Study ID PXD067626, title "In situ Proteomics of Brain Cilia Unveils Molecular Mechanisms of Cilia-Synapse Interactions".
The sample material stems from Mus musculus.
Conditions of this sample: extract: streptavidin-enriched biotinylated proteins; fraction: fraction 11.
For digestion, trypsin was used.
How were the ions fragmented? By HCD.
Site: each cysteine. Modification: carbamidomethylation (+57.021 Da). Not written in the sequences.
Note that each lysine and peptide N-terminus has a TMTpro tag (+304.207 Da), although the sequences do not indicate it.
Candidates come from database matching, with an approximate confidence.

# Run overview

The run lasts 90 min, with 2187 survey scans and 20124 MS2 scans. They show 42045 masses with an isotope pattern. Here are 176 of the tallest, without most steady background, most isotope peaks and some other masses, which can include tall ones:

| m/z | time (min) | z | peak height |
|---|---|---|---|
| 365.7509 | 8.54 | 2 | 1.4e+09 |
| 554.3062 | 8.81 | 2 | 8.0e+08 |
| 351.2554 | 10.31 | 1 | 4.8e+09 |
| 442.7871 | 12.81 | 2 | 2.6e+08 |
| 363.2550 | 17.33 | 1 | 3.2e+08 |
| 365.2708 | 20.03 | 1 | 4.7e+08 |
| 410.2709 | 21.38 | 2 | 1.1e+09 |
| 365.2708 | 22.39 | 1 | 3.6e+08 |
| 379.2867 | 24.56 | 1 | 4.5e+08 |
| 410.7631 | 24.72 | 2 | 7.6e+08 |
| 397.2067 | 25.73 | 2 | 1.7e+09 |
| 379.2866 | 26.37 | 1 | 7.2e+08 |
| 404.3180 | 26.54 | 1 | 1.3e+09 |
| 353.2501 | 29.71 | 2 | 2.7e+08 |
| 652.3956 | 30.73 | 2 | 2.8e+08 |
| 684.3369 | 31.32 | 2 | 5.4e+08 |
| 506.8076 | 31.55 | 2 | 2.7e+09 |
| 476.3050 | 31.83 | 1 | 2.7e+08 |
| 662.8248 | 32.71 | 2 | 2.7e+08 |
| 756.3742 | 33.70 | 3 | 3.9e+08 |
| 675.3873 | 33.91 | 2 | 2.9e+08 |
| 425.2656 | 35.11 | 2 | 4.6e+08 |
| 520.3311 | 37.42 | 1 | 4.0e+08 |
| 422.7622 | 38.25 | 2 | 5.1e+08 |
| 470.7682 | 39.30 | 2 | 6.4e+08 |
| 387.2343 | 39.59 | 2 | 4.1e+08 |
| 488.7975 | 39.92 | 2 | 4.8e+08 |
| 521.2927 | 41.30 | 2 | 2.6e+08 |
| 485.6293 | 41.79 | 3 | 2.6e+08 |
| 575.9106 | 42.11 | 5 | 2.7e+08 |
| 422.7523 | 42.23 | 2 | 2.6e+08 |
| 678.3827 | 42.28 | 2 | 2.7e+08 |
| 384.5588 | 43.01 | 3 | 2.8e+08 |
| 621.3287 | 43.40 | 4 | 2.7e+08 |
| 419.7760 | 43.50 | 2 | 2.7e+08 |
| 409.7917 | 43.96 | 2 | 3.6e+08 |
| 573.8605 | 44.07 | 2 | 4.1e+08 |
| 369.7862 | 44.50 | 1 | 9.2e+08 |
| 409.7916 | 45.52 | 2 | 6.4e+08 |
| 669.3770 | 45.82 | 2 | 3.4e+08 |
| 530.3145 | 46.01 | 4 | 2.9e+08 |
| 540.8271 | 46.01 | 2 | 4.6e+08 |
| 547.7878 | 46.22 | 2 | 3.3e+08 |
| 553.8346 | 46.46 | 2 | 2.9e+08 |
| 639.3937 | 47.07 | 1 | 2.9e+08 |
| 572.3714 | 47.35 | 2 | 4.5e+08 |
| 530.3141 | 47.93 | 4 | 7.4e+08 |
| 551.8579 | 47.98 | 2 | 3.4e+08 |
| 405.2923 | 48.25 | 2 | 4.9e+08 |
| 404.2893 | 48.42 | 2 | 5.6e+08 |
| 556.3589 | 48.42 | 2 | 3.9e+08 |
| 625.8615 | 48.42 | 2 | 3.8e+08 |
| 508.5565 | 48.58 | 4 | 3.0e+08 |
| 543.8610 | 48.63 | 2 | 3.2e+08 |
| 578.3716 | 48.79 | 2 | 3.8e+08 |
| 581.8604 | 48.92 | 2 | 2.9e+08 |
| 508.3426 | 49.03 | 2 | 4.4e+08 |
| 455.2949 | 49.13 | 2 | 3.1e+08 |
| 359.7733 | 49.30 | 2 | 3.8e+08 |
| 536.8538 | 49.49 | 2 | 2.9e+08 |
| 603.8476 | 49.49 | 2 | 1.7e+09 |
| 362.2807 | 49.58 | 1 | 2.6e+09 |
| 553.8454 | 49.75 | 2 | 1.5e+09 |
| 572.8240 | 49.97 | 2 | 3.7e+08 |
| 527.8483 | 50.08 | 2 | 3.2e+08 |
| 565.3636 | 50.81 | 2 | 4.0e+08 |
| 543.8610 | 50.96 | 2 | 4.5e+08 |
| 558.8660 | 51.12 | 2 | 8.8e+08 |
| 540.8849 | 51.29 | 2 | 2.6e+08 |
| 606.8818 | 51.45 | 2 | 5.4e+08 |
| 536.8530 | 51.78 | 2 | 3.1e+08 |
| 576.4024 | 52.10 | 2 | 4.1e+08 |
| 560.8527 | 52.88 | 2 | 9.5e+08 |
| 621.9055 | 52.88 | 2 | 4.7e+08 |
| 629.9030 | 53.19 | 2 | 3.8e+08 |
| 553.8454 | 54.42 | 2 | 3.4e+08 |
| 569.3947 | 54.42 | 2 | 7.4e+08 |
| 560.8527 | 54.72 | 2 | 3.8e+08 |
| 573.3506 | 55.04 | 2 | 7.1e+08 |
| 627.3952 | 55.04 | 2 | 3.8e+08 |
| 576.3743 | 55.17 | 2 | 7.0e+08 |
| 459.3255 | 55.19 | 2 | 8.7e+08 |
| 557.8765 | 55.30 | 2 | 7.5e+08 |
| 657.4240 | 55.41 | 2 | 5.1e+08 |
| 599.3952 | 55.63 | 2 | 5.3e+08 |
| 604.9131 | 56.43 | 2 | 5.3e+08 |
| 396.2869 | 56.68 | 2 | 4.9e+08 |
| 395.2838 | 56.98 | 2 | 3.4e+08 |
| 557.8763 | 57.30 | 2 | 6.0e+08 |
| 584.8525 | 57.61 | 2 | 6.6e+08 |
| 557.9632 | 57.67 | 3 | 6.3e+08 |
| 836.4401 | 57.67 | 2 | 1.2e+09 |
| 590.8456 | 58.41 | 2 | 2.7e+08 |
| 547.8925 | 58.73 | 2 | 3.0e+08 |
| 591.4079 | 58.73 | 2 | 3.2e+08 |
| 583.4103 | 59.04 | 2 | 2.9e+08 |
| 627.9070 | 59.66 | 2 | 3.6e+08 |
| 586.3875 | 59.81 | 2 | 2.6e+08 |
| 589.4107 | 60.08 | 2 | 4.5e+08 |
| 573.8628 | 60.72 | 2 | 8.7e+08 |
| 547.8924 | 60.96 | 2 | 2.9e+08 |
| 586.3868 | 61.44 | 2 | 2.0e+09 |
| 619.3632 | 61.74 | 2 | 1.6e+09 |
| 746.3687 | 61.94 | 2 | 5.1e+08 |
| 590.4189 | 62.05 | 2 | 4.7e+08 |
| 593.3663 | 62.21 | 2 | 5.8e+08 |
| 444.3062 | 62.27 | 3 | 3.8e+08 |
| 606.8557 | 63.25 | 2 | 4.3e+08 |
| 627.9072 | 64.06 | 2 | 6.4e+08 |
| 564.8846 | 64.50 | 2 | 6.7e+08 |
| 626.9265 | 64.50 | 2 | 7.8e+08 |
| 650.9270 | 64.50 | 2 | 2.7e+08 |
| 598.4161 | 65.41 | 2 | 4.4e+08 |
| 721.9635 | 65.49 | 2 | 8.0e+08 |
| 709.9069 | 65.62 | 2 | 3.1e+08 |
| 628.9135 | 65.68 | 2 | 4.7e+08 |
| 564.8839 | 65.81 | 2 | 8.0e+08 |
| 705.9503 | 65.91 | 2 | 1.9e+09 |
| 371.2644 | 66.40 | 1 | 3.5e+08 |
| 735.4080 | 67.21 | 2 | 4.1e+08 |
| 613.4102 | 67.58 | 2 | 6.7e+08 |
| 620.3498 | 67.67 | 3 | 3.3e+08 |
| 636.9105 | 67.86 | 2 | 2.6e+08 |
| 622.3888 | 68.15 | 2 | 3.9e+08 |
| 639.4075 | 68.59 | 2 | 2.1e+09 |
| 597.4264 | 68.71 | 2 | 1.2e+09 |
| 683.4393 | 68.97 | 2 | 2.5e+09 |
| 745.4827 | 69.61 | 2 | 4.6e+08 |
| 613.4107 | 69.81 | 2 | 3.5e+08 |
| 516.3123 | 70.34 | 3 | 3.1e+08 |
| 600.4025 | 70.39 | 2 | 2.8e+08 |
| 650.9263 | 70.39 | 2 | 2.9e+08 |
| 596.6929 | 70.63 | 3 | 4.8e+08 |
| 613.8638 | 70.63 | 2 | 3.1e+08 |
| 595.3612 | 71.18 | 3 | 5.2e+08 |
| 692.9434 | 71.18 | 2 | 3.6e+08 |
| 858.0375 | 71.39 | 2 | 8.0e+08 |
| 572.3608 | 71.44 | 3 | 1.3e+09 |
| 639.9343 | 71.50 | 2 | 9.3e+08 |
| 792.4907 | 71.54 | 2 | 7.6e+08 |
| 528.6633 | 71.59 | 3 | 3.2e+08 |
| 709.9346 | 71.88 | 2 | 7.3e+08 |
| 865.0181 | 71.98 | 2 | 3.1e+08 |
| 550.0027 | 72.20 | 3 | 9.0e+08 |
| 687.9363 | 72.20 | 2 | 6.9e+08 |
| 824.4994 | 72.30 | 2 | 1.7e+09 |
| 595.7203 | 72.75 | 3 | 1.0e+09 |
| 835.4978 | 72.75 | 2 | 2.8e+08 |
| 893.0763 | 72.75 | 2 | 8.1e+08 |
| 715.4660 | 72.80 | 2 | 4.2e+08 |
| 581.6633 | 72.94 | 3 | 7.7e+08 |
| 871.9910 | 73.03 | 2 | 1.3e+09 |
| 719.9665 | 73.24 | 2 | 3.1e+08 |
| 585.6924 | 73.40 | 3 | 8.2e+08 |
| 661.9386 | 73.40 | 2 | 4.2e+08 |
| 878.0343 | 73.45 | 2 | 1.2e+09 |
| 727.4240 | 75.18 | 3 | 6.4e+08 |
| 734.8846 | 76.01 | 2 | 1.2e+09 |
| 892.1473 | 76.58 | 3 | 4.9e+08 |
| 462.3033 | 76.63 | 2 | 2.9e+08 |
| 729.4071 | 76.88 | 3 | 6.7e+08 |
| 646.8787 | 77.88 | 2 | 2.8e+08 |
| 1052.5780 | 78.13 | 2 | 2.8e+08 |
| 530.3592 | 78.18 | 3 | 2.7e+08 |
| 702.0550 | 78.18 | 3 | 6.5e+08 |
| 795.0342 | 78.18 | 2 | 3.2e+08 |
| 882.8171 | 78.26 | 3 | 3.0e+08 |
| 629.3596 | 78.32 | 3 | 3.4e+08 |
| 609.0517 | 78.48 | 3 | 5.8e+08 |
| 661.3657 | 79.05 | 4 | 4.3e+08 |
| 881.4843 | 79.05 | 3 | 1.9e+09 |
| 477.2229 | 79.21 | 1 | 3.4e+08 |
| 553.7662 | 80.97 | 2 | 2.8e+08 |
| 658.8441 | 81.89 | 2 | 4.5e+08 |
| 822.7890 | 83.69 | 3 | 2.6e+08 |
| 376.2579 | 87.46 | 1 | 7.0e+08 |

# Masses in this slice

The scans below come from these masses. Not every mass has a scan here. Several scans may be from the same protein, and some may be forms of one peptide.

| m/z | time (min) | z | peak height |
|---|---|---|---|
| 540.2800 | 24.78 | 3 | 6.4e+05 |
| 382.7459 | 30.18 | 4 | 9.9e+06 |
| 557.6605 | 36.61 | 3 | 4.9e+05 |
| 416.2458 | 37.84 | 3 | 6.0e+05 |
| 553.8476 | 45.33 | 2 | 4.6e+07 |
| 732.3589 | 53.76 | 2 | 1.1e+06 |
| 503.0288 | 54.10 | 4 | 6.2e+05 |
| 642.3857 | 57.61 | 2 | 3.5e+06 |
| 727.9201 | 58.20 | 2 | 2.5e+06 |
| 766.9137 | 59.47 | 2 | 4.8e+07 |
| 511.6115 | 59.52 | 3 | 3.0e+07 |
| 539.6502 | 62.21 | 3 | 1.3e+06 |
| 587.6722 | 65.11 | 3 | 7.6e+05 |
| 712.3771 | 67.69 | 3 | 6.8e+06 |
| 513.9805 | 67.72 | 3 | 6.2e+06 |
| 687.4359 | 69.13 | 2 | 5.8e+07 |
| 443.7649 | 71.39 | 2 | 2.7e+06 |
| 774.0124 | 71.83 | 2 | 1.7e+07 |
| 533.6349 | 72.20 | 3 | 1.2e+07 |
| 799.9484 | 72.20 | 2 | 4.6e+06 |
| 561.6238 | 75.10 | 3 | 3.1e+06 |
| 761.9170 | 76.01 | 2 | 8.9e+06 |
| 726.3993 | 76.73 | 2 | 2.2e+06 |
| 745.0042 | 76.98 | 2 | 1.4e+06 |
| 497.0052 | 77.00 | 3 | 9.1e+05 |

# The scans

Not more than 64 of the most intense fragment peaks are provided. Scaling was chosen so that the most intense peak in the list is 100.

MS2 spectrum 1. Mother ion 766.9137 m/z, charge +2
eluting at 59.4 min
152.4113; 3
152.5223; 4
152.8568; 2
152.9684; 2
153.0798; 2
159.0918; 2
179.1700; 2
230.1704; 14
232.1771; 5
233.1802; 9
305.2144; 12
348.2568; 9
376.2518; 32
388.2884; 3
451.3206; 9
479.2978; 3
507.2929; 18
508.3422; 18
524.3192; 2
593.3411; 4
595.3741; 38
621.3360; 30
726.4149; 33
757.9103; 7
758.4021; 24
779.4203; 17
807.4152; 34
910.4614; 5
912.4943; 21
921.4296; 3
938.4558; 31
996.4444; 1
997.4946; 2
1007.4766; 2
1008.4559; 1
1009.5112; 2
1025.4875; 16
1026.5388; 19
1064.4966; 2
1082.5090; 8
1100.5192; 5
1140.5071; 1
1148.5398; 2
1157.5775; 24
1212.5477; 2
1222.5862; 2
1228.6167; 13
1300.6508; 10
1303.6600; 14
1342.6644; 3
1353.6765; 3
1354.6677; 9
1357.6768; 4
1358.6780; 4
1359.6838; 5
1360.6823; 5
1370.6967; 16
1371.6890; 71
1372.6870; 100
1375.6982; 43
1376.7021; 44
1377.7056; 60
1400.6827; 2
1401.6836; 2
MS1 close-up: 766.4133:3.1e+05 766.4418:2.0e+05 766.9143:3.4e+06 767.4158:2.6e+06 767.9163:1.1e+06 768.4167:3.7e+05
Ions assigned: y1 at 451.3206 | y2 at 508.3422 | y3 at 595.3741 | y4 at 726.4149 | y5 at 912.4943 | y6 at 1026.5388 | y7 at 1157.5775 | b1 at 376.2518 | b2 at 507.2929 | b3 at 621.3360 | b4 at 807.4152 | b5 at 938.4558 | b6 at 1025.4875 | b7 at 1082.5090 | y6-NH3 at 1009.5112 | b5-NH3 at 921.4296 | b6-H2O at 1007.4766 | b6-NH3 at 1008.4559 | b7-H2O at 1064.4966 | a1 at 348.2568 | a2 at 479.2978 | a3 at 593.3411 | a4 at 779.4203 | a5 at 910.4614 | a6 at 997.4946 | parent-H2O++ at 757.9103 | parent-NH3++ at 758.4021 | Imm-W at 159.0918 | tag ion at 305.2144
Top hit: AMNWMSGK
ID confidence: firm, 99%
Not ruled out: none

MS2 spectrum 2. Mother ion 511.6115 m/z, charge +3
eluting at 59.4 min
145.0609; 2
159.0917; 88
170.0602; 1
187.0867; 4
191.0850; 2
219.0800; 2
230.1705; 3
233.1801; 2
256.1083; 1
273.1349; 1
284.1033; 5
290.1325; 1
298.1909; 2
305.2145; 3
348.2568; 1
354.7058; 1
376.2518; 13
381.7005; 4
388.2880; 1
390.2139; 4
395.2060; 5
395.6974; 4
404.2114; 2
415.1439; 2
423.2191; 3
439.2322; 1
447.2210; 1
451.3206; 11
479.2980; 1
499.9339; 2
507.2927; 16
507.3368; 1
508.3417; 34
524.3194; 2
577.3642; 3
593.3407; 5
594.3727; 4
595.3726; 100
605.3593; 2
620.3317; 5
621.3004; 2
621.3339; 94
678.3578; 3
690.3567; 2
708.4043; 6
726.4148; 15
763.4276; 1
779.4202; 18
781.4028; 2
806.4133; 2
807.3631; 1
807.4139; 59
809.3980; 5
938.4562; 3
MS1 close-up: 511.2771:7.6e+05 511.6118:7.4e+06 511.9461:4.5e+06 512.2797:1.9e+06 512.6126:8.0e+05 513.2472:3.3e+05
The same neutral mass as scan 1, at another charge and at about the same time. Shared peaks include that scan's b2, b3, b4, b5, y1, y2, y3 and y4.
Ions assigned: y1 at 451.3206 | y2 at 508.3417 | y3 at 595.3726 | y3++ at 298.1909 | y4 at 726.4148 | b1 at 376.2518 | b2 at 507.2927 | b3 at 621.3339 | b4 at 807.4139 | b5 at 938.4562 | y3-H2O at 577.3642 | y4-H2O at 708.4043 | y4-H2O++ at 354.7058 | a1 at 348.2568 | a2 at 479.2980 | a3 at 593.3407 | a4 at 779.4202 | internal SG at 145.0609 | internal MS-CO at 191.0850 | internal MS at 219.0800 | Imm-W at 159.0917 | tag ion at 305.2145
Top hit: AMNWMSGK
ID confidence: firm, 99%
Not ruled out: none

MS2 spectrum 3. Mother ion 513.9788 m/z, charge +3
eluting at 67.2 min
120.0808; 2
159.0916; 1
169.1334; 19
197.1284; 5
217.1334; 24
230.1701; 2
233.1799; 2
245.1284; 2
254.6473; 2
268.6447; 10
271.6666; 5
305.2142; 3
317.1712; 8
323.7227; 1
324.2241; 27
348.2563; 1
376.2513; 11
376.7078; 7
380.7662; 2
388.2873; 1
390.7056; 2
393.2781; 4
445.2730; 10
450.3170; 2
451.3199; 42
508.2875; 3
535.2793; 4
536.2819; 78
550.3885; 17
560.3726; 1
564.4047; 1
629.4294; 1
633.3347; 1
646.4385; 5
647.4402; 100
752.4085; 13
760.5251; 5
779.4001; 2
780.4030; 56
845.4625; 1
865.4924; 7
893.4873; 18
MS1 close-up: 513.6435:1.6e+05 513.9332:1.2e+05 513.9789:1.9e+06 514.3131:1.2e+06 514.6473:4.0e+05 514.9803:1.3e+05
Ions assigned: y1 at 451.3199 | y2 at 550.3885 | y3 at 647.4402 | y3++ at 324.2241 | y4 at 760.5251 | y4++ at 380.7662 | b1 at 376.2513 | b2 at 536.2819 | b3 at 633.3347 | b4 at 780.4030 | b5 at 893.4873 | y3-H2O at 629.4294 | a1 at 348.2563 | a2 at 508.2875 | a4 at 752.4085 | a5 at 865.4924 | internal PV-CO at 169.1334 | internal PV at 197.1284 | internal PF-CO at 217.1334 | internal PF at 245.1284 | Imm-F at 120.0808 | tag ion at 305.2142
Top hit: ACPFLPVK
ID confidence: firm, 99%
Not ruled out: none

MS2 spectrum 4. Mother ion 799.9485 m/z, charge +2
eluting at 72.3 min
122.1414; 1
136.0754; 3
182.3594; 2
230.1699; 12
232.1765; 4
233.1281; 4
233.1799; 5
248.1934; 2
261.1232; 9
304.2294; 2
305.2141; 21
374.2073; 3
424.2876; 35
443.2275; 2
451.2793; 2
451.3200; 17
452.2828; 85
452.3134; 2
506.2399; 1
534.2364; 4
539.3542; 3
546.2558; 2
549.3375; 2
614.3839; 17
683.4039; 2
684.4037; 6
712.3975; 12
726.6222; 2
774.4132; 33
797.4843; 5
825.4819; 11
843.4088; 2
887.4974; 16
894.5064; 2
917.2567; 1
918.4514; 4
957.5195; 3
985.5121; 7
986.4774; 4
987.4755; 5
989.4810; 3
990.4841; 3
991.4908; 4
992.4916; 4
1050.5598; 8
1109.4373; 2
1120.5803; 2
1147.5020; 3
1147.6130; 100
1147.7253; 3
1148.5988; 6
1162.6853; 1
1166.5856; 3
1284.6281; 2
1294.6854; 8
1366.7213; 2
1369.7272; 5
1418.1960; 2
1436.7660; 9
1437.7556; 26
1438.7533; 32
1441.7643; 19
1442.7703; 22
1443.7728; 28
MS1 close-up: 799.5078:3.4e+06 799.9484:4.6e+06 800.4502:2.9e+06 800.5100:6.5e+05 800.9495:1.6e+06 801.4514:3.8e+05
Ions assigned: y1 at 451.3200 | y2 at 614.3839 | y3 at 774.4132 | y4 at 887.4974 | y5 at 1050.5598 | y6 at 1147.6130 | b1 at 452.2828 | b2 at 549.3375 | b3 at 712.3975 | b4 at 825.4819 | b5 at 985.5121 | a1 at 424.2876 | a3 at 684.4037 | a4 at 797.4843 | a5 at 957.5195 | internal PY-CO at 233.1281 | internal PY at 261.1232 | internal PYL at 374.2073 | internal PYLC at 534.2364 | Imm-Y at 136.0754 | tag ion at 305.2141
Top hit: FPYLCYK
ID confidence: firm, 99%
Not ruled out: none

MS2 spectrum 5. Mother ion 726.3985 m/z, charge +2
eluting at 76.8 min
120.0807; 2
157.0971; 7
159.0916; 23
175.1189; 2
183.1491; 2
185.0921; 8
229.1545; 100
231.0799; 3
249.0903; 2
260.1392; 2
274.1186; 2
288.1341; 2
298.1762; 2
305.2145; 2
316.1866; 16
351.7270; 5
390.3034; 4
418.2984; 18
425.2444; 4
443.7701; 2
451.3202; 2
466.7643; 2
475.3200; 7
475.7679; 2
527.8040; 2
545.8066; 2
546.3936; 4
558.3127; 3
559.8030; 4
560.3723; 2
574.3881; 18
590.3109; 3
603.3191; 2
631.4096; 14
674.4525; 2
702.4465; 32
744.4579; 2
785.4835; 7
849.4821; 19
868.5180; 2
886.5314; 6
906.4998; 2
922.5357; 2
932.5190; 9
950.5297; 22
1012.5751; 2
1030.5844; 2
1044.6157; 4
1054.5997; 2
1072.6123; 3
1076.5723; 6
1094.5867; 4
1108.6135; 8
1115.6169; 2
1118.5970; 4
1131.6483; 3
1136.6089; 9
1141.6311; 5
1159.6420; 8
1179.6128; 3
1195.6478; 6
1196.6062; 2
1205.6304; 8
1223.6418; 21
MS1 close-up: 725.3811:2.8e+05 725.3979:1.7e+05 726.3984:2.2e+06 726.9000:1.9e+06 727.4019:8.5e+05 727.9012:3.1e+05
Ions assigned: y2 at 229.1545 | y3 at 316.1866 | y5 at 603.3191 | b1 at 418.2984 | b2 at 475.3200 | b3 at 574.3881 | b4 at 631.4096 | b5 at 702.4465 | b6 at 849.4821 | b7 at 950.5297 | b8 at 1136.6089 | b9 at 1223.6418 | y3-H2O at 298.1762 | b6-CH4SO at 785.4835 | b7-CH4SO at 886.5314 | b7-H2O at 932.5190 | b8-CH4SO at 1072.6123 | b8-H2O at 1118.5970 | b9-CH4SO at 1159.6420 | b9-H2O at 1205.6304 | a1 at 390.3034 | a3 at 546.3936 | a5 at 674.4525 | a7 at 922.5357 | a8 at 1108.6135 | a9 at 1195.6478 | internal GV at 157.0971 | internal SP at 185.0921 | internal M(ox)T-H2O at 231.0799 | internal M(ox)T at 249.0903 | internal TW-CO at 260.1392 | internal WS at 274.1186 | internal TW at 288.1341 | Imm-W at 159.0916 | tag ion at 305.2145
Top hit: IGVGAM(ox)TWSPL
ID confidence: firm, 99%
Not ruled out: none

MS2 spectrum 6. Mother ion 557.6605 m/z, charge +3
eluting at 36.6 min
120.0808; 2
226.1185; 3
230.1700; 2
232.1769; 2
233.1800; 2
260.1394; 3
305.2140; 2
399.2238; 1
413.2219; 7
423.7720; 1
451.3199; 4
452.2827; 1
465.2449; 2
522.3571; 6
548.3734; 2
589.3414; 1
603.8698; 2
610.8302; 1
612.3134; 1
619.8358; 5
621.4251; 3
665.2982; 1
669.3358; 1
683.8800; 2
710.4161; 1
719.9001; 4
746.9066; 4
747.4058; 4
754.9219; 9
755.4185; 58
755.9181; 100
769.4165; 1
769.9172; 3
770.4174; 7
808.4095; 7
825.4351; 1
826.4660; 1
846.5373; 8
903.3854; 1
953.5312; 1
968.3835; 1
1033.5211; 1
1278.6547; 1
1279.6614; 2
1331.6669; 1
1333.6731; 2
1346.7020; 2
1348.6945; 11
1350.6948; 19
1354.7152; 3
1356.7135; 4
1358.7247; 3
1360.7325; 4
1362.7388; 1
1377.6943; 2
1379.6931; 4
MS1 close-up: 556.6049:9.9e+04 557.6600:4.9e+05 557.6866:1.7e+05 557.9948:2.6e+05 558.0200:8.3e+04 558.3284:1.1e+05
Ions assigned: y1 at 451.3199 | y2 at 522.3571 | y3 at 621.4251 | y5 at 846.5373 | y5++ at 423.7720 | y8++ at 603.8698 | b1 at 465.2449 | b2 at 612.3134 | b3 at 669.3358 | b4 at 825.4351 | b4++ at 413.2219 | b8++ at 610.8302 | b4-NH3 at 808.4095 | b6-NH3 at 1033.5211 | Imm-F at 120.0808 | tag ion at 305.2140
Top hit: CFGRPQVAK
ID confidence: good, 90%
Not ruled out: none

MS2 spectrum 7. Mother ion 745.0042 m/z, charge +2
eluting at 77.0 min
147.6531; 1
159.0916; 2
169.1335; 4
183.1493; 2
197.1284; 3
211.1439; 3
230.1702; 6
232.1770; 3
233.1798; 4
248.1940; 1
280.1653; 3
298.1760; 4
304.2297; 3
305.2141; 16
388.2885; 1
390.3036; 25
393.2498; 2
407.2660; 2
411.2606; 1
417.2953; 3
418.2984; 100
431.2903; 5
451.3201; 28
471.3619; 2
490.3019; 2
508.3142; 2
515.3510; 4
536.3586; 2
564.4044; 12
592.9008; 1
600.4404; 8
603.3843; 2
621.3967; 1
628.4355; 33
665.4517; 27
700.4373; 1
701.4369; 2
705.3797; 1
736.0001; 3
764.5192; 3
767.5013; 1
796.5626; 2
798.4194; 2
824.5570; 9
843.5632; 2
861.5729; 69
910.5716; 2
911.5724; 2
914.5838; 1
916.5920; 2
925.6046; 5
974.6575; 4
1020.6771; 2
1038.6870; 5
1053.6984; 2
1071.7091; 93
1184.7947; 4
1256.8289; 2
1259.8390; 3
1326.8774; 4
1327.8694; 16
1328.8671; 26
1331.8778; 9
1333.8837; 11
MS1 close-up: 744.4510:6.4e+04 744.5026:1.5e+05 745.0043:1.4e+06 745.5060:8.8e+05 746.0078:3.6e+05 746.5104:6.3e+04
Ions assigned: y1 at 451.3201 | y2 at 564.4044 | y3 at 665.4517 | y4 at 764.5192 | y5 at 861.5729 | y5++ at 431.2903 | y6 at 974.6575 | y7 at 1071.7091 | y7++ at 536.3586 | b1 at 418.2984 | b2 at 515.3510 | b3 at 628.4355 | b5 at 824.5570 | b6 at 925.6046 | b7 at 1038.6870 | y5-H2O at 843.5632 | y7-H2O at 1053.6984 | b7-H2O at 1020.6771 | a1 at 390.3036 | a3 at 600.4404 | a5 at 796.5626 | parent-H2O++ at 736.0001 | internal PV-CO at 169.1335 | internal PL-CO at 183.1493 | internal PV at 197.1284 | internal PL at 211.1439 | internal PVT-H2O at 280.1653 | internal PVT at 298.1760 | internal PLPV at 407.2660 | internal LPVT at 411.2606 | internal PLPVT at 508.3142 | internal PLPVTI at 621.3967 | tag ion at 305.2141
Top hit: LPLPVTIK
ID confidence: firm, 99%
Not ruled out: none

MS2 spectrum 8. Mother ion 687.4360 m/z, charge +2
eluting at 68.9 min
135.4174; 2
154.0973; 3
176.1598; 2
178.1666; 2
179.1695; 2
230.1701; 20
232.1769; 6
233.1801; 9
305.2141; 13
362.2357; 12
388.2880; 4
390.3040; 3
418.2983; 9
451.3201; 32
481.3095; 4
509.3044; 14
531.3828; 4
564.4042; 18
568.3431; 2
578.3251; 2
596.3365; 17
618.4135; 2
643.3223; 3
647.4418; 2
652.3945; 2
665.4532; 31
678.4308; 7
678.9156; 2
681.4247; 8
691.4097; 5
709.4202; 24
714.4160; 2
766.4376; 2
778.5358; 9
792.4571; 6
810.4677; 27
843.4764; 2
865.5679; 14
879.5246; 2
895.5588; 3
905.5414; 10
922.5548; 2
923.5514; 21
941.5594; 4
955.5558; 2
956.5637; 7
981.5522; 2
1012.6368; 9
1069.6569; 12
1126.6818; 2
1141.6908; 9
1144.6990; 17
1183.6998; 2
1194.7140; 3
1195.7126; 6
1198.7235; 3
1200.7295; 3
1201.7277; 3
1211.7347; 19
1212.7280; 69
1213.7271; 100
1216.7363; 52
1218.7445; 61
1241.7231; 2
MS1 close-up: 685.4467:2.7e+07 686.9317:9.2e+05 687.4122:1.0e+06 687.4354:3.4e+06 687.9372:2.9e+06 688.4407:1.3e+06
Ions assigned: y1 at 451.3201 | y2 at 564.4042 | y3 at 665.4532 | y4 at 778.5358 | y5 at 865.5679 | y6 at 1012.6368 | b1 at 362.2357 | b2 at 509.3044 | b3 at 596.3365 | b4 at 709.4202 | b5 at 810.4677 | b6 at 923.5514 | y3-H2O at 647.4418 | b3-H2O at 578.3251 | b4-H2O at 691.4097 | b5-H2O at 792.4571 | b6-H2O at 905.5414 | a2 at 481.3095 | a3 at 568.3431 | a4 at 681.4247 | a6 at 895.5588 | parent-H2O++ at 678.4308 | tag ion at 305.2141
Top hit: GFSITLK
ID confidence: firm, 99%
Not ruled out: none

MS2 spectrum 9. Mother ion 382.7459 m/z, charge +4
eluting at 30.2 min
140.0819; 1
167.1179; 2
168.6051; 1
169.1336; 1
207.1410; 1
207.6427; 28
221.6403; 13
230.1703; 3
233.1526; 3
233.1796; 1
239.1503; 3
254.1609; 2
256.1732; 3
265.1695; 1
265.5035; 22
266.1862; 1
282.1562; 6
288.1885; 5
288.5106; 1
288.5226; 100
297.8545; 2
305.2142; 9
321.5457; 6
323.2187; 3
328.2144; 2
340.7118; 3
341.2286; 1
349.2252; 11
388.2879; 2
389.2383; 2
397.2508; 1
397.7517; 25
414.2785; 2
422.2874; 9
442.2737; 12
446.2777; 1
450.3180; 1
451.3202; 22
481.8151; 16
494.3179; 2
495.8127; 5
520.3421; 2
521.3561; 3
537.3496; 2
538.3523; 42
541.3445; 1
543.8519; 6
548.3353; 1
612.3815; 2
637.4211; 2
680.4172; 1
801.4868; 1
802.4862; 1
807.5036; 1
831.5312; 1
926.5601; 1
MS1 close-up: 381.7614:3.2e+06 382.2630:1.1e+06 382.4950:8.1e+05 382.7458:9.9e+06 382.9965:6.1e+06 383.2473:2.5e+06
Ions assigned: y1 at 451.3202 | y2 at 538.3523 | y3 at 637.4211 | y5 at 831.5312 | y6++ at 494.3179 | y7++ at 543.8519 | b1 at 442.2737 | b1++ at 221.6403 | b2 at 541.3445 | b3++ at 349.2252 | b3+++ at 233.1526 | b4++ at 397.7517 | b4+++ at 265.5035 | b5++ at 446.2777 | b5+++ at 297.8545 | b6++ at 495.8127 | y2-H2O at 520.3421 | b3-NH3 at 680.4172 | b3-NH3++ at 340.7118 | b4-NH3++ at 389.2383 | a1 at 414.2785 | internal RP at 254.1609 | tag ion at 305.2142
Top hit: HVRPPVSK
ID confidence: firm, 99%
Not ruled out: none

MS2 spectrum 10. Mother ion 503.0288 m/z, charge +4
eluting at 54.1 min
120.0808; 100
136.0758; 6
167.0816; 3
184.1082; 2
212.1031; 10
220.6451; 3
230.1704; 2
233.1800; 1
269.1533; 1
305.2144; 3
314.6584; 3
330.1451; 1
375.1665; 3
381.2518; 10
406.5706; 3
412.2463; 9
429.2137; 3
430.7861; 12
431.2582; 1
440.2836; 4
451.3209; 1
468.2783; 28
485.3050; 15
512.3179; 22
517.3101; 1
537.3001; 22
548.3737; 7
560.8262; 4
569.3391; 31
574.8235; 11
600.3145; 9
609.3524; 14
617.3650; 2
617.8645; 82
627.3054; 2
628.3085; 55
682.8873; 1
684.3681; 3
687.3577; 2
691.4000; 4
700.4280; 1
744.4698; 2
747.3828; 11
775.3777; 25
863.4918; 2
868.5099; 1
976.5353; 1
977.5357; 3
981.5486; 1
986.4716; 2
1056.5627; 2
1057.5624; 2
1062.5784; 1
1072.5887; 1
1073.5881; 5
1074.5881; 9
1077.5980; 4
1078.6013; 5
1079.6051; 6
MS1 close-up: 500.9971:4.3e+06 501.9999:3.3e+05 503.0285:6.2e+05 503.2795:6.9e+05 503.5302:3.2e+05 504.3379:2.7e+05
Ions assigned: y1 at 451.3209 | y2 at 548.3737 | y4++ at 381.2518 | y5++ at 430.7861 | y6++ at 512.3179 | y7++ at 569.3391 | y8++ at 617.8645 | y8+++ at 412.2463 | y9++ at 691.4000 | b1 at 468.2783 | b2 at 628.3085 | b3 at 775.3777 | b5 at 986.4716 | y4-NH3 at 744.4698 | y7-NH3++ at 560.8262 | y8-NH3++ at 609.3524 | y9-NH3++ at 682.8873 | a1 at 440.2836 | a2 at 600.3145 | a3 at 747.3828 | internal PN-CO at 184.1082 | internal PN at 212.1031 | internal PNY at 375.1665 | internal PNYVGR at 687.3577 | Imm-F at 120.0808 | Imm-Y at 136.0758 | tag ion at 305.2144
Top hit: YCFPNYVGRPK
ID confidence: firm, 99%
Not ruled out: none

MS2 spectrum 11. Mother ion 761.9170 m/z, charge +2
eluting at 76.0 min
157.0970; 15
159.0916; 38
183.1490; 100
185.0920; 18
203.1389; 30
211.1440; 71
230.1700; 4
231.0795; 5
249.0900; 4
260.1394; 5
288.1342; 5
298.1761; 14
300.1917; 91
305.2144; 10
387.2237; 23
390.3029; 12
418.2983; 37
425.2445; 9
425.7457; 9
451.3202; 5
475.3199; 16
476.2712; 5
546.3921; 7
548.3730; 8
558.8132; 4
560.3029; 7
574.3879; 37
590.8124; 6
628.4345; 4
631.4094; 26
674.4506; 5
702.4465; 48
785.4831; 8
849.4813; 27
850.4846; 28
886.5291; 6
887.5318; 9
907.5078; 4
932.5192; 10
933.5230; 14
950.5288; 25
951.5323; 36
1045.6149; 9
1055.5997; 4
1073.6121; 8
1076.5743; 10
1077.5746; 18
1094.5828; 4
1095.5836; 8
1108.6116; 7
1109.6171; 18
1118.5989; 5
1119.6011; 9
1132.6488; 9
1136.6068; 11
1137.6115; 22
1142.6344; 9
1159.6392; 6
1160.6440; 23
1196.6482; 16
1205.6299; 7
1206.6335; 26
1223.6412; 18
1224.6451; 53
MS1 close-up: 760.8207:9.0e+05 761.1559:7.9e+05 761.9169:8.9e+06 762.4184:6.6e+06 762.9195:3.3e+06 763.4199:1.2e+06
Compared with scan 5, the neutral mass is about 71.04 Da heavier. Shared peaks include that scan's b2, b3, b4, b5, b6, b7, b8 and b9. Moved by the same mass: that scan's y2 to 300.1917 (y3 here), y3 to 387.2237 (y4 here).
Ions assigned: y2 at 203.1389 | y3 at 300.1917 | y4 at 387.2237 | b1 at 418.2983 | b2 at 475.3199 | b3 at 574.3879 | b4 at 631.4094 | b5 at 702.4465 | b6 at 849.4813 | b7 at 950.5288 | b8 at 1136.6068 | b9 at 1223.6412 | b6-CH4SO at 785.4831 | b7-CH4SO at 886.5291 | b7-H2O at 932.5192 | b8-H2O at 1118.5989 | b9-CH4SO at 1159.6392 | b9-H2O at 1205.6299 | a1 at 390.3029 | a3 at 546.3921 | a5 at 674.4506 | a8 at 1108.6116 | internal GV at 157.0970 | internal PL-CO at 183.1490 | internal SP at 185.0920 | internal PL at 211.1440 | internal M(ox)T-H2O at 231.0795 | internal M(ox)T at 249.0900 | internal TW-CO at 260.1394 | internal TW at 288.1342 | internal SPL at 298.1761 | Imm-W at 159.0916 | tag ion at 305.2144 | b6 isotope at 850.4846
Top hit: IGVGAM(ox)TWSPLA
ID confidence: firm, 99%
Not ruled out: none

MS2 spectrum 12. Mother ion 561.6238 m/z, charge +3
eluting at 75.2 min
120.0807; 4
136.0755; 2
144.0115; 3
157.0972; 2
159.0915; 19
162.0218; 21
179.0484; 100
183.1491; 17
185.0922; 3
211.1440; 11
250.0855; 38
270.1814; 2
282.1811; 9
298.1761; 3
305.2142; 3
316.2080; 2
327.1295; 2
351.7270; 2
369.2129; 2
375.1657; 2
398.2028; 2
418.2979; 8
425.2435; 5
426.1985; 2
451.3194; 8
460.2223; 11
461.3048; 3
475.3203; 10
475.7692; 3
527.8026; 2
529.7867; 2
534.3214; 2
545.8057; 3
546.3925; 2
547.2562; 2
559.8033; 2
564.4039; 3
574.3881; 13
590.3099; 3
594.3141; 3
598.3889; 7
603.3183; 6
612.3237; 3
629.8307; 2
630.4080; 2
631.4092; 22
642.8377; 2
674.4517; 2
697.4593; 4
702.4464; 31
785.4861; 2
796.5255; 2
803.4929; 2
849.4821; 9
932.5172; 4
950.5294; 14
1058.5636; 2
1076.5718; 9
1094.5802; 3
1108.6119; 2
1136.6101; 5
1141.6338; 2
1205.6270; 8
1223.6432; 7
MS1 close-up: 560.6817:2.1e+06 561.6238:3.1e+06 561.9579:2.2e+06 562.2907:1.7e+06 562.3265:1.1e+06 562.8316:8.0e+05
Compared with scan 11, the neutral mass is about 160.03 Da heavier. The peaks in common include that scan's b2, b3, b4, b5, b6, b7, b8 and b9. Moved by the same mass: scan 11's y3 to 460.2223 (y4 here), y4 to 547.2562 (y5 here).
Ions assigned: y1 at 179.0484 | y2 at 250.0855 | y4 at 460.2223 | y5 at 547.2562 | b1 at 418.2979 | b2 at 475.3203 | b3 at 574.3881 | b4 at 631.4092 | b5 at 702.4464 | b6 at 849.4821 | b7 at 950.5294 | b8 at 1136.6101 | b9 at 1223.6432 | b6-CH4SO at 785.4861 | b7-H2O at 932.5172 | b9-H2O at 1205.6270 | a3 at 546.3925 | a5 at 674.4517 | a8 at 1108.6119 | internal GV at 157.0972 | internal PL-CO at 183.1491 | internal SP at 185.0922 | internal PL at 211.1440 | internal PLA at 282.1811 | internal SPL at 298.1761 | internal SPLA at 369.2129 | internal TWS at 375.1657 | Imm-W at 159.0915 | tag ion at 305.2142
Top hit: IGVGAM(ox)TWSPLAC
ID confidence: firm, 99%
Not ruled out: none

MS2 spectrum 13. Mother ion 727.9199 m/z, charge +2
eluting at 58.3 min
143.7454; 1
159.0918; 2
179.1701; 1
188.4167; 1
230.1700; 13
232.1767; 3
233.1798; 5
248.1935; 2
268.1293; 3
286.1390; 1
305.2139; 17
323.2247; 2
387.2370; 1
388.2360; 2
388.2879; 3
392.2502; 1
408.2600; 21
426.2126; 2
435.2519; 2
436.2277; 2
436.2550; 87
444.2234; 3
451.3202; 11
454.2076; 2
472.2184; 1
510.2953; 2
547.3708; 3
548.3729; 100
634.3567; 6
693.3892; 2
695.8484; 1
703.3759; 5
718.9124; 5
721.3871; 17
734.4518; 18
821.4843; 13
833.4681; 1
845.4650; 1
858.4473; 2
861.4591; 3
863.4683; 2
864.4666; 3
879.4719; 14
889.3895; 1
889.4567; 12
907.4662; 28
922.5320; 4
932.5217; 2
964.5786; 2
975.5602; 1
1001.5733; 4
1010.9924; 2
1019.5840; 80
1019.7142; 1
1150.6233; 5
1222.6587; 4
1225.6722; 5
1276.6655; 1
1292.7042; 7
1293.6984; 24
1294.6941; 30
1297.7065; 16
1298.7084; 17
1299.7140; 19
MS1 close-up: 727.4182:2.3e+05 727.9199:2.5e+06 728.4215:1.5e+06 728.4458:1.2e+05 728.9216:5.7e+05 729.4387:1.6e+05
Ions assigned: y1 at 451.3202 | y2 at 548.3729 | y3 at 734.4518 | y4 at 821.4843 | y5 at 922.5320 | y6 at 1019.5840 | y6++ at 510.2953 | b1 at 436.2550 | b3 at 634.3567 | b4 at 721.3871 | b5 at 907.4662 | y6-H2O at 1001.5733 | b4-H2O at 703.3759 | b5-H2O at 889.4567 | a1 at 408.2600 | a4 at 693.3892 | a5 at 879.4719 | parent-H2O++ at 718.9124 | internal PTS-H2O at 268.1293 | internal PTS at 286.1390 | internal PTSW at 472.2184 | Imm-W at 159.0918 | tag ion at 305.2139
Top hit: MPTSWPK
ID confidence: firm, 99%
Not ruled out: none

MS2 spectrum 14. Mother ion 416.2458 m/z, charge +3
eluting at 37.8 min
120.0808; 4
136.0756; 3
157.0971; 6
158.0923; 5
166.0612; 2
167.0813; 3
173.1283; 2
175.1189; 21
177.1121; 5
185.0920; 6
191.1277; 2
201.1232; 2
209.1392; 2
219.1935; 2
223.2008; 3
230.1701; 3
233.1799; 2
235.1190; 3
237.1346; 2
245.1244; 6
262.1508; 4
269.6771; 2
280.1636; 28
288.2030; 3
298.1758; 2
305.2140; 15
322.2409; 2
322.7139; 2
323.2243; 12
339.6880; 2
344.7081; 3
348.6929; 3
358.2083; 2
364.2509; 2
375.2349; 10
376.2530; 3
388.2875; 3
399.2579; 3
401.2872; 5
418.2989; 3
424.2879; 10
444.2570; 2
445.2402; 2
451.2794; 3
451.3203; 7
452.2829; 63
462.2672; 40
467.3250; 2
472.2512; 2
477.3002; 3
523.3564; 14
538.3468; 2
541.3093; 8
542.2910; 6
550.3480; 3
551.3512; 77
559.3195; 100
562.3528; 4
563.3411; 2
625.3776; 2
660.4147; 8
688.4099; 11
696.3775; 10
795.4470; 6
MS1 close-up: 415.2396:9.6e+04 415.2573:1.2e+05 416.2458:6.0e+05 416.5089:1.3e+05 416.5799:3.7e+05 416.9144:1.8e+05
Ions assigned: y1 at 175.1189 | y2 at 262.1508 | y3 at 375.2349 | y4 at 462.2672 | y5 at 559.3195 | y5++ at 280.1636 | y6 at 696.3775 | y6++ at 348.6929 | y7 at 795.4470 | b1 at 452.2829 | b2 at 551.3512 | b3 at 688.4099 | b3++ at 344.7081 | y1-NH3 at 158.0923 | y2-NH3 at 245.1244 | y3-NH3 at 358.2083 | y4-H2O at 444.2570 | y4-NH3 at 445.2402 | y5-H2O at 541.3093 | y5-NH3 at 542.2910 | y6-H2O++ at 339.6880 | a1 at 424.2879 | a2 at 523.3564 | a3 at 660.4147 | internal PS-CO at 157.0971 | internal PS-H2O at 167.0813 | internal SL-CO at 173.1283 | internal PS at 185.0920 | internal SL at 201.1232 | internal VH-CO at 209.1392 | internal HP at 235.1190 | internal VH at 237.1346 | internal PSL at 298.1758 | Imm-F at 120.0808 | tag ion at 305.2140
Top hit: FVHPSLSR
ID confidence: firm, 99%
Not ruled out: none

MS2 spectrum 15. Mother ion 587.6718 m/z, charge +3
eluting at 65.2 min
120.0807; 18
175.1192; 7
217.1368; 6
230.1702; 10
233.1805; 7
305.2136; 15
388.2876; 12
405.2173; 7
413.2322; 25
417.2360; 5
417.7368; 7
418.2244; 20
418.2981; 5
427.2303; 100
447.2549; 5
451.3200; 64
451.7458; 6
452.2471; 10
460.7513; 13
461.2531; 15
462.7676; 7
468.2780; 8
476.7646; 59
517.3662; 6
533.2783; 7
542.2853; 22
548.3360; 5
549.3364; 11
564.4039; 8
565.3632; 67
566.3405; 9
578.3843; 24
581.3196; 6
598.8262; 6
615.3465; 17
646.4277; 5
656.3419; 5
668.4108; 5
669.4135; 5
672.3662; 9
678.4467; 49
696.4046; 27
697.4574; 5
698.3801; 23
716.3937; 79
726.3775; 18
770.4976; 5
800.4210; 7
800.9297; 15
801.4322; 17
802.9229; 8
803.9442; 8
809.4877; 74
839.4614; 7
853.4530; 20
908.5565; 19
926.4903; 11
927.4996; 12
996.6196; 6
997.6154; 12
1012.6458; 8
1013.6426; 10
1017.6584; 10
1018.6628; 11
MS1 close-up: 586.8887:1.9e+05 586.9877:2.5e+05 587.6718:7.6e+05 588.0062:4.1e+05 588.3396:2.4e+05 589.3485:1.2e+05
Ions assigned: y1 at 451.3200 | y2 at 565.3632 | y3 at 678.4467 | y4 at 809.4877 | y5 at 908.5565 | b1 at 468.2780 | b2 at 615.3465 | b3 at 716.3937 | b4 at 853.4530 | b4++ at 427.2303 | b5++ at 476.7646 | b6++ at 542.2853 | b7++ at 598.8262 | y2-NH3 at 548.3360 | b3-H2O at 698.3801 | b4-H2O++ at 418.2244 | b6-H2O++ at 533.2783 | Imm-F at 120.0807 | tag ion at 305.2136
Top hit: YFTHVMINK
ID confidence: firm, 99%
Not ruled out: none

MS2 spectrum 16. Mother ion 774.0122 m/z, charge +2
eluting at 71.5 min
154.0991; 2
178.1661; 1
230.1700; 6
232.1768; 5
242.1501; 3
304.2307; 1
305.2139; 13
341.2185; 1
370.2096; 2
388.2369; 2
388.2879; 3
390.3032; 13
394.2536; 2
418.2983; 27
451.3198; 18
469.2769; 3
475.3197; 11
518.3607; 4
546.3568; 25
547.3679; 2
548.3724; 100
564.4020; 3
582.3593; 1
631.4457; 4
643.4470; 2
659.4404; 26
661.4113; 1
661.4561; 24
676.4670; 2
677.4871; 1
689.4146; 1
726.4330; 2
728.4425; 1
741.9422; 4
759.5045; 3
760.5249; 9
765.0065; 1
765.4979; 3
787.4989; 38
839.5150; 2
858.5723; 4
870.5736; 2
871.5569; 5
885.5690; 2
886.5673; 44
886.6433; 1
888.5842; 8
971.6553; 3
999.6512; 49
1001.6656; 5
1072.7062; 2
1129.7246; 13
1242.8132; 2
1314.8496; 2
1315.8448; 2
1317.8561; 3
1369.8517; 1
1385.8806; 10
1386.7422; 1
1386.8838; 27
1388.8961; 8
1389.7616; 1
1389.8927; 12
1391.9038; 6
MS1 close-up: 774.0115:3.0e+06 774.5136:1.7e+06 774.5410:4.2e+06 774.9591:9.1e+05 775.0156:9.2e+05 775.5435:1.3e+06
Ions assigned: y1 at 451.3198 | y2 at 548.3724 | y3 at 661.4561 | y4 at 760.5249 | y5 at 888.5842 | y6 at 1001.6656 | y7 at 1072.7062 | y8 at 1129.7246 | b1 at 418.2983 | b2 at 475.3197 | b3 at 546.3568 | b4 at 659.4404 | b5 at 787.4989 | b6 at 886.5673 | b7 at 999.6512 | y3-H2O at 643.4470 | y5-NH3 at 871.5569 | a1 at 390.3032 | a3 at 518.3607 | a4 at 631.4457 | a5 at 759.5045 | a6 at 858.5723 | a7 at 971.6553 | parent-H2O++ at 765.0065 | parent-NH3++ at 765.4979 | internal IQ at 242.1501 | internal IQV at 341.2185 | internal GAIQ at 370.2096 | tag ion at 305.2139
Top hit: IGAIQVLPK
ID confidence: good, 85%
Not ruled out: LGAIQVLPK - speculative, 10%
The sequence fits with Ile and with Leu.

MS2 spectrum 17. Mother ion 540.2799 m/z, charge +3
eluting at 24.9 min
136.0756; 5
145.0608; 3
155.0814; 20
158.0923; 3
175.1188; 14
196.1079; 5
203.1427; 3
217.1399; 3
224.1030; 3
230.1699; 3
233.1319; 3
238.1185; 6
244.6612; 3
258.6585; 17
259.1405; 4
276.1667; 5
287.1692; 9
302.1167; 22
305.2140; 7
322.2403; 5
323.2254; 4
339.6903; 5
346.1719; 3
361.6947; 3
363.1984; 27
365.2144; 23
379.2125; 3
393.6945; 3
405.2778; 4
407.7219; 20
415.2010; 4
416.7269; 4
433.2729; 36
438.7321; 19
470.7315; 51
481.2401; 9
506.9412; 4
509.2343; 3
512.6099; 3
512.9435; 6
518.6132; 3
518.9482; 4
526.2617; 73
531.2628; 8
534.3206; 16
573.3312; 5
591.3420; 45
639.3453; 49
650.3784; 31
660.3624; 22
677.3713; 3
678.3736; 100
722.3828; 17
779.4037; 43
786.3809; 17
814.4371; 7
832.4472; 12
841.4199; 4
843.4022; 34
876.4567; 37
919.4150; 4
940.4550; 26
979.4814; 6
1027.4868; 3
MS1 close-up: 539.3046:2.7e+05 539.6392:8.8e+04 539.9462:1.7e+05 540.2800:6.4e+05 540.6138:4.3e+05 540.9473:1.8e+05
Ions assigned: y1 at 175.1188 | y2 at 276.1667 | y3 at 363.1984 | y4 at 526.2617 | y5 at 639.3453 | y6 at 786.3809 | y6++ at 393.6945 | y7 at 843.4022 | y8 at 940.4550 | y8++ at 470.7315 | y9 at 1027.4868 | b1 at 433.2729 | b2 at 534.3206 | b3 at 591.3420 | b4 at 678.3736 | b6 at 832.4472 | b7 at 979.4814 | y1-NH3 at 158.0923 | y2-NH3 at 259.1405 | y3-NH3 at 346.1719 | y4-NH3 at 509.2343 | y6-CH4SO at 722.3828 | y6-CH4SO++ at 361.6947 | y7-CH4SO at 779.4037 | y8-CH4SO at 876.4567 | y8-CH4SO++ at 438.7321 | b3-H2O at 573.3312 | b4-H2O at 660.3624 | b6-H2O at 814.4371 | a1 at 405.2778 | a4 at 650.3784 | parent-CH4SO+++ at 518.6132 | internal GS at 145.0608 | internal PG at 155.0814 | internal PGM(ox) at 302.1167 | internal PGM(ox)I at 415.2010 | Imm-Y at 136.0756 | tag ion at 305.2140 | parent-CH4SO+++ isotope at 518.9482
Top hit: QTGSPGM(ox)IYSTR with an M+1 precursor
ID confidence: firm, 99%
Not ruled out: none

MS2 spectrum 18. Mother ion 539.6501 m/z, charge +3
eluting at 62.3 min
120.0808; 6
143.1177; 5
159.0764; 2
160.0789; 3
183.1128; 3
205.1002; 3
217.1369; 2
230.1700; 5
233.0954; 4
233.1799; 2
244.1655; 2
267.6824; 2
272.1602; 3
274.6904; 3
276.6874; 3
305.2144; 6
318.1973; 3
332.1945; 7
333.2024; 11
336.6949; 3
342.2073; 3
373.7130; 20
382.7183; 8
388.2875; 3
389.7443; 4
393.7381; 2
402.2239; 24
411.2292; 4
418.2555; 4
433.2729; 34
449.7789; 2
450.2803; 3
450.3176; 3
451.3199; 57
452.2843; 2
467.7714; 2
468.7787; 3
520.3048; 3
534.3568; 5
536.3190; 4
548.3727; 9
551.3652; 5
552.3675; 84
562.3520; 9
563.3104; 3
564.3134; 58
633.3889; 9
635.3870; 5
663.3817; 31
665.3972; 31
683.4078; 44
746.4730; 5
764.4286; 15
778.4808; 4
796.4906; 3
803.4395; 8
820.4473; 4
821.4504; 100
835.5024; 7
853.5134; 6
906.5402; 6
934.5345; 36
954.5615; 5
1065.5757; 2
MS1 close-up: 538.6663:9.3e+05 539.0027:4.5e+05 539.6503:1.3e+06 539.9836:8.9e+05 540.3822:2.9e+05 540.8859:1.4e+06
Ions assigned: y1 at 451.3199 | y2 at 552.3675 | y2++ at 276.6874 | y3 at 683.4078 | y3++ at 342.2073 | y4 at 796.4906 | y5 at 853.5134 | y6 at 954.5615 | b1 at 433.2729 | b2 at 564.3134 | b3 at 663.3817 | b4 at 764.4286 | b5 at 821.4504 | b6 at 934.5345 | b7 at 1065.5757 | y2-H2O at 534.3568 | y2-H2O++ at 267.6824 | y3-H2O at 665.3972 | y3-H2O++ at 333.2024 | y4-H2O at 778.4808 | y4-H2O++ at 389.7443 | y5-H2O at 835.5024 | y5-H2O++ at 418.2555 | y6-H2O++ at 468.7787 | b5-H2O at 803.4395 | a2 at 536.3190 | a3 at 635.3870 | a6 at 906.5402 | internal TG at 159.0764 | internal MT-CO at 205.1002 | internal MT at 233.0954 | internal TGL at 272.1602 | tag ion at 305.2144
Top hit: QMVTGLMTK
ID confidence: firm, 99%
Not ruled out: none

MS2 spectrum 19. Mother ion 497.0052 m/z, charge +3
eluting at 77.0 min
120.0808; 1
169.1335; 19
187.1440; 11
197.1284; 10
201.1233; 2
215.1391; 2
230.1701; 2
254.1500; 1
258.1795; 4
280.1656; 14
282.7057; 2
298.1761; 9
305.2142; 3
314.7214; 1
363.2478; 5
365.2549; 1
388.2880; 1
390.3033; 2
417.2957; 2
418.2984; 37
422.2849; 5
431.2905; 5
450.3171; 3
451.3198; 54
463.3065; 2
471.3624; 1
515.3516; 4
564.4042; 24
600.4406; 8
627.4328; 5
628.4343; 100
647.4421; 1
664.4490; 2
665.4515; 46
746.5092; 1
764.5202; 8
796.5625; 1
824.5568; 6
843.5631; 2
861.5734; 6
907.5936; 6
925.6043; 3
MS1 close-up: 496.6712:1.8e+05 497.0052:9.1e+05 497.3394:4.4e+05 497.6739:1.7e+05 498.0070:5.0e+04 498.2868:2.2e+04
The same neutral mass as scan 7, in a different charge state and at about the same time. The peaks in common include that scan's b5, b6, y1, y2, y3, y4, y5 and y5++.
Ions assigned: y1 at 451.3198 | y2 at 564.4042 | y2++ at 282.7057 | y3 at 665.4515 | y4 at 764.5202 | y5 at 861.5734 | y5++ at 431.2905 | b1 at 418.2984 | b2 at 515.3516 | b3 at 628.4343 | b5 at 824.5568 | b6 at 925.6043 | y3-H2O at 647.4421 | y4-H2O at 746.5092 | y5-H2O at 843.5631 | y5-H2O++ at 422.2849 | b6-H2O at 907.5936 | a1 at 390.3033 | a3 at 600.4406 | a5 at 796.5625 | internal PV-CO at 169.1335 | internal TI-CO at 187.1440 | internal PV at 197.1284 | internal VT at 201.1233 | internal TI at 215.1391 | internal PVT-H2O at 280.1656 | internal PVT at 298.1761 | tag ion at 305.2142
Top hit: LPLPVTIK
ID confidence: firm, 99%
Not ruled out: none

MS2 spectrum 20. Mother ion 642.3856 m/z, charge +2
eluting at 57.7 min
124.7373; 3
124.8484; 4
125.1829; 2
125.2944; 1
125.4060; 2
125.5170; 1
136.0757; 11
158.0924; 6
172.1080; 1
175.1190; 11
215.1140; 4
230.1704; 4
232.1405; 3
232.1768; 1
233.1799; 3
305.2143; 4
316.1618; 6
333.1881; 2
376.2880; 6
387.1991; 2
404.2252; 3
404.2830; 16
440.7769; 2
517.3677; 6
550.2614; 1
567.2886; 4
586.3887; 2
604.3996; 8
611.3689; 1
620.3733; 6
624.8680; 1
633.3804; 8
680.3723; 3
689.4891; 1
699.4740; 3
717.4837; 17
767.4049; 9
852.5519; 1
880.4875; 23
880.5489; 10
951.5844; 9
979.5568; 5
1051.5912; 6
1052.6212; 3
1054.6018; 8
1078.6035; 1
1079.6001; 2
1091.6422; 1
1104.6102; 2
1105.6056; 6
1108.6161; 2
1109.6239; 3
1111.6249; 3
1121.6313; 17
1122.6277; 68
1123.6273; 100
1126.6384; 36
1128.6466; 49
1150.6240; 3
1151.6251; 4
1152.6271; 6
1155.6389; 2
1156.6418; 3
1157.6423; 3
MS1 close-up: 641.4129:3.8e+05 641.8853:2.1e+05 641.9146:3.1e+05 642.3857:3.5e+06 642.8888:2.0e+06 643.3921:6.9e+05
Ions assigned: y1 at 175.1190 | y2 at 232.1405 | y3 at 333.1881 | y4 at 404.2252 | y5 at 567.2886 | y6 at 680.3723 | y7 at 767.4049 | y8 at 880.4875 | b1 at 404.2830 | b2 at 517.3677 | b3 at 604.3996 | b4 at 717.4837 | b5 at 880.5489 | b6 at 951.5844 | y1-NH3 at 158.0924 | y2-NH3 at 215.1140 | y3-NH3 at 316.1618 | y4-NH3 at 387.1991 | y5-NH3 at 550.2614 | b3-H2O at 586.3887 | b4-H2O at 699.4740 | b8-H2O at 1091.6422 | a1 at 376.2880 | a4 at 689.4891 | a5 at 852.5519 | parent-H2O++ at 633.3804 | Imm-Y at 136.0757 | tag ion at 305.2143
Top hit: VLSLYATGR
ID confidence: firm, 99%
Not ruled out: none

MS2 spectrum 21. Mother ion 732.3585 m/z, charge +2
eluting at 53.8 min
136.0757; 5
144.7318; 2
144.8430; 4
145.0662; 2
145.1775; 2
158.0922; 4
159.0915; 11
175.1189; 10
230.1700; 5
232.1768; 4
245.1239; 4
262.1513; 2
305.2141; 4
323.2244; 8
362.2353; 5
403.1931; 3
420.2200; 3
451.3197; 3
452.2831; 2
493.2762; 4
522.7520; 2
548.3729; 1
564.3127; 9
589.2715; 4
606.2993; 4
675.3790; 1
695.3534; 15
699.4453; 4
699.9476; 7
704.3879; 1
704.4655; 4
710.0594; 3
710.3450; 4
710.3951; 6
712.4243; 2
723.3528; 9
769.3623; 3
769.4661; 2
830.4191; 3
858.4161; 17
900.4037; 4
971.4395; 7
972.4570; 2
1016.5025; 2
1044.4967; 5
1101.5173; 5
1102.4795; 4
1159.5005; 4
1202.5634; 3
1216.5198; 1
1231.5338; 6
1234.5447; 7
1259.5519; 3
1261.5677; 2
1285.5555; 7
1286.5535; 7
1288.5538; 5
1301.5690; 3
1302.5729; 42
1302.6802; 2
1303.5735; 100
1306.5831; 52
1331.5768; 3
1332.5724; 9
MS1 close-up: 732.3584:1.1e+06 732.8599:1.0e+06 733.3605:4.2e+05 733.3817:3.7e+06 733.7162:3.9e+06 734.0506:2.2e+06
Ions assigned: y1 at 175.1189 | y2 at 262.1513 | y4 at 420.2200 | y5 at 606.2993 | y6 at 769.3623 | y7 at 900.4037 | y8 at 971.4395 | y9 at 1102.4795 | b1 at 362.2353 | b2 at 493.2762 | b3 at 564.3127 | b4 at 695.3534 | b5 at 858.4161 | b6 at 1044.4967 | b7 at 1101.5173 | b8 at 1202.5634 | y1-NH3 at 158.0922 | y2-NH3 at 245.1239 | y4-NH3 at 403.1931 | y5-NH3 at 589.2715 | a5 at 830.4191 | a6 at 1016.5025 | parent-H2O++ at 723.3528 | Imm-Y at 136.0757 | Imm-W at 159.0915 | tag ion at 305.2141
Top hit: GMAMYWGTSR
ID confidence: firm, 99%
Not ruled out: none

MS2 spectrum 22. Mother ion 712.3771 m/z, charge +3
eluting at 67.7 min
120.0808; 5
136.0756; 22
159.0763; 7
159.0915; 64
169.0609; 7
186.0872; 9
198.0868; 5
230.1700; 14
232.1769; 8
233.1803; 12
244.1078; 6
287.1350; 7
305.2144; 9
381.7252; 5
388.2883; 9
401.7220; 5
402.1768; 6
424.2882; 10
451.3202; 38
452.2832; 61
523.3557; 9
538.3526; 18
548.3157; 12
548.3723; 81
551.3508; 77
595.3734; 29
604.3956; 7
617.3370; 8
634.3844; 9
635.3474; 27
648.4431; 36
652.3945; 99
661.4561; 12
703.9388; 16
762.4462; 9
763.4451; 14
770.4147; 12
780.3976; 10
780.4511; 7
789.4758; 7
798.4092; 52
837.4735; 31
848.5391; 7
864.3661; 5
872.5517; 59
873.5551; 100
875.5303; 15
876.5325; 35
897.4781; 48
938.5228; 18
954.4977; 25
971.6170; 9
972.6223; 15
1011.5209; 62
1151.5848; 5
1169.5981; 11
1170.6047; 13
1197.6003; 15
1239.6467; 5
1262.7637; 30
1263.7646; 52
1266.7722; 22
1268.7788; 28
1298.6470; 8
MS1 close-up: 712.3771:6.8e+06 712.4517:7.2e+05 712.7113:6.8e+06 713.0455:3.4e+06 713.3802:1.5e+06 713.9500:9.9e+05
Ions assigned: y1 at 451.3202 | y2 at 538.3526 | y3 at 595.3734 | y4 at 652.3945 | y5 at 780.4511 | y6 at 837.4735 | y7 at 938.5228 | b2 at 548.3157 | b3 at 635.3474 | b4 at 798.4092 | b5 at 897.4781 | b6 at 954.4977 | b7 at 1011.5209 | b8 at 1197.6003 | b9 at 1298.6470 | y4-H2O at 634.3844 | y5-H2O at 762.4462 | y5-H2O++ at 381.7252 | b3-H2O at 617.3370 | b4-H2O at 780.3976 | a4 at 770.4147 | a8 at 1169.5981 | internal TG at 159.0763 | internal GQ at 186.0872 | internal GW at 244.1078 | internal TGQ at 287.1350 | internal GGWT at 402.1768 | Imm-Y at 136.0756 | Imm-W at 159.0915 | tag ion at 305.2144 | a8 isotope at 1170.6047
Top hit: GWSYVGGWTGQGGSK
ID confidence: firm, 99%
Not ruled out: none

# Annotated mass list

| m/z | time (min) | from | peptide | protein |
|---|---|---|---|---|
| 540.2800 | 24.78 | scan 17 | QTGSPGM(ox)IYSTR with an M+1 precursor | Kcnab2 |
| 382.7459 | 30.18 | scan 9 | HVRPPVSK | Pfkm |
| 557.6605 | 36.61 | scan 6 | CFGRPQVAK | Hectd1 |
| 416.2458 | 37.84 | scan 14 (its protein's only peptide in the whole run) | FVHPSLSR | Reep4 (rests on one peptide) |
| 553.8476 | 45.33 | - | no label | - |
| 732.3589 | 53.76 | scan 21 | GMAMYWGTSR | Kcnab2 (or a close relative) |
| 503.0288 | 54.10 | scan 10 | YCFPNYVGRPK | Actr1b (or a close relative) |
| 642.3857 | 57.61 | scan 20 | VLSLYATGR | Actr1b (or a close relative) |
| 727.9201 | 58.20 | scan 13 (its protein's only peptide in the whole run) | MPTSWPK | Lmf2 (rests on one peptide) |
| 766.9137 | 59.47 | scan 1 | AMNWMSGK | Pfkm |
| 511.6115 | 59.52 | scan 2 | AMNWMSGK | Pfkm |
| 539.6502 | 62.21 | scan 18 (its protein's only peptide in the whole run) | QMVTGLMTK | Miga2 (rests on one peptide) |
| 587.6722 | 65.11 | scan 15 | YFTHVMINK | Vps13a |
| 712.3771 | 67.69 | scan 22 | GWSYVGGWTGQGGSK | Pfkm |
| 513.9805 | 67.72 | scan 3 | ACPFLPVK | Vps13a |
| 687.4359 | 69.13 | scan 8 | GFSITLK | Slc25a3 |
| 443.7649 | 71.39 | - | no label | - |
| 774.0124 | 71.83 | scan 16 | IGAIQVLPK | Kcnab2 (or a close relative) |
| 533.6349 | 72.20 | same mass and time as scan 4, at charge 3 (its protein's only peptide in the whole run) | FPYLCYK | Slc6a2 (or a close relative) (rests on one peptide) |
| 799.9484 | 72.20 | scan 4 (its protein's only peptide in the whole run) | FPYLCYK | Slc6a2 (or a close relative) (rests on one peptide) |
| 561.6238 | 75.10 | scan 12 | IGVGAM(ox)TWSPLAC | Kcnab2 (or a close relative) |
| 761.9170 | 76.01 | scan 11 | IGVGAM(ox)TWSPLA | Kcnab2 (or a close relative) |
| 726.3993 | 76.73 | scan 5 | IGVGAM(ox)TWSPL | Kcnab2 (or a close relative) |
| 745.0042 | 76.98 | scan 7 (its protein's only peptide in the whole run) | LPLPVTIK | Rab40c (rests on one peptide) |
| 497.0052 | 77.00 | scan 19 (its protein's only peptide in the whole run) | LPLPVTIK | Rab40c (rests on one peptide) |

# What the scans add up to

- Scans 1, 2, 9 and 22: 3 peptides of ATP-dependent 6-phosphofructokinase, muscle type (Pfkm, P47857). These scans cover residues 390-397, 452-466 and 683-690 of its 780 residues.
- Scans 3 and 15: 2 peptides of Intermembrane lipid transfer protein VPS13A (Vps13a, Q5H8C4). These scans cover residues 1600-1607 and 3067-3075 of its 3166 residues.
- Scans 5, 11, 12, 16, 17 and 21: 6 peptides of Voltage-gated potassium channel subunit beta-2 (Kcnab2, P62482). These scans cover residues 17-28, 180-189, 236-248 and 334-342 of its 367 residues. 5 of the peptides could also come from a close relative.
- Scans 10 and 20: 2 peptides of Beta-centractin (Actr1b, Q8R5C5). These scans cover residues 33-43 and 144-152 of its 376 residues. Each could also come from a close relative.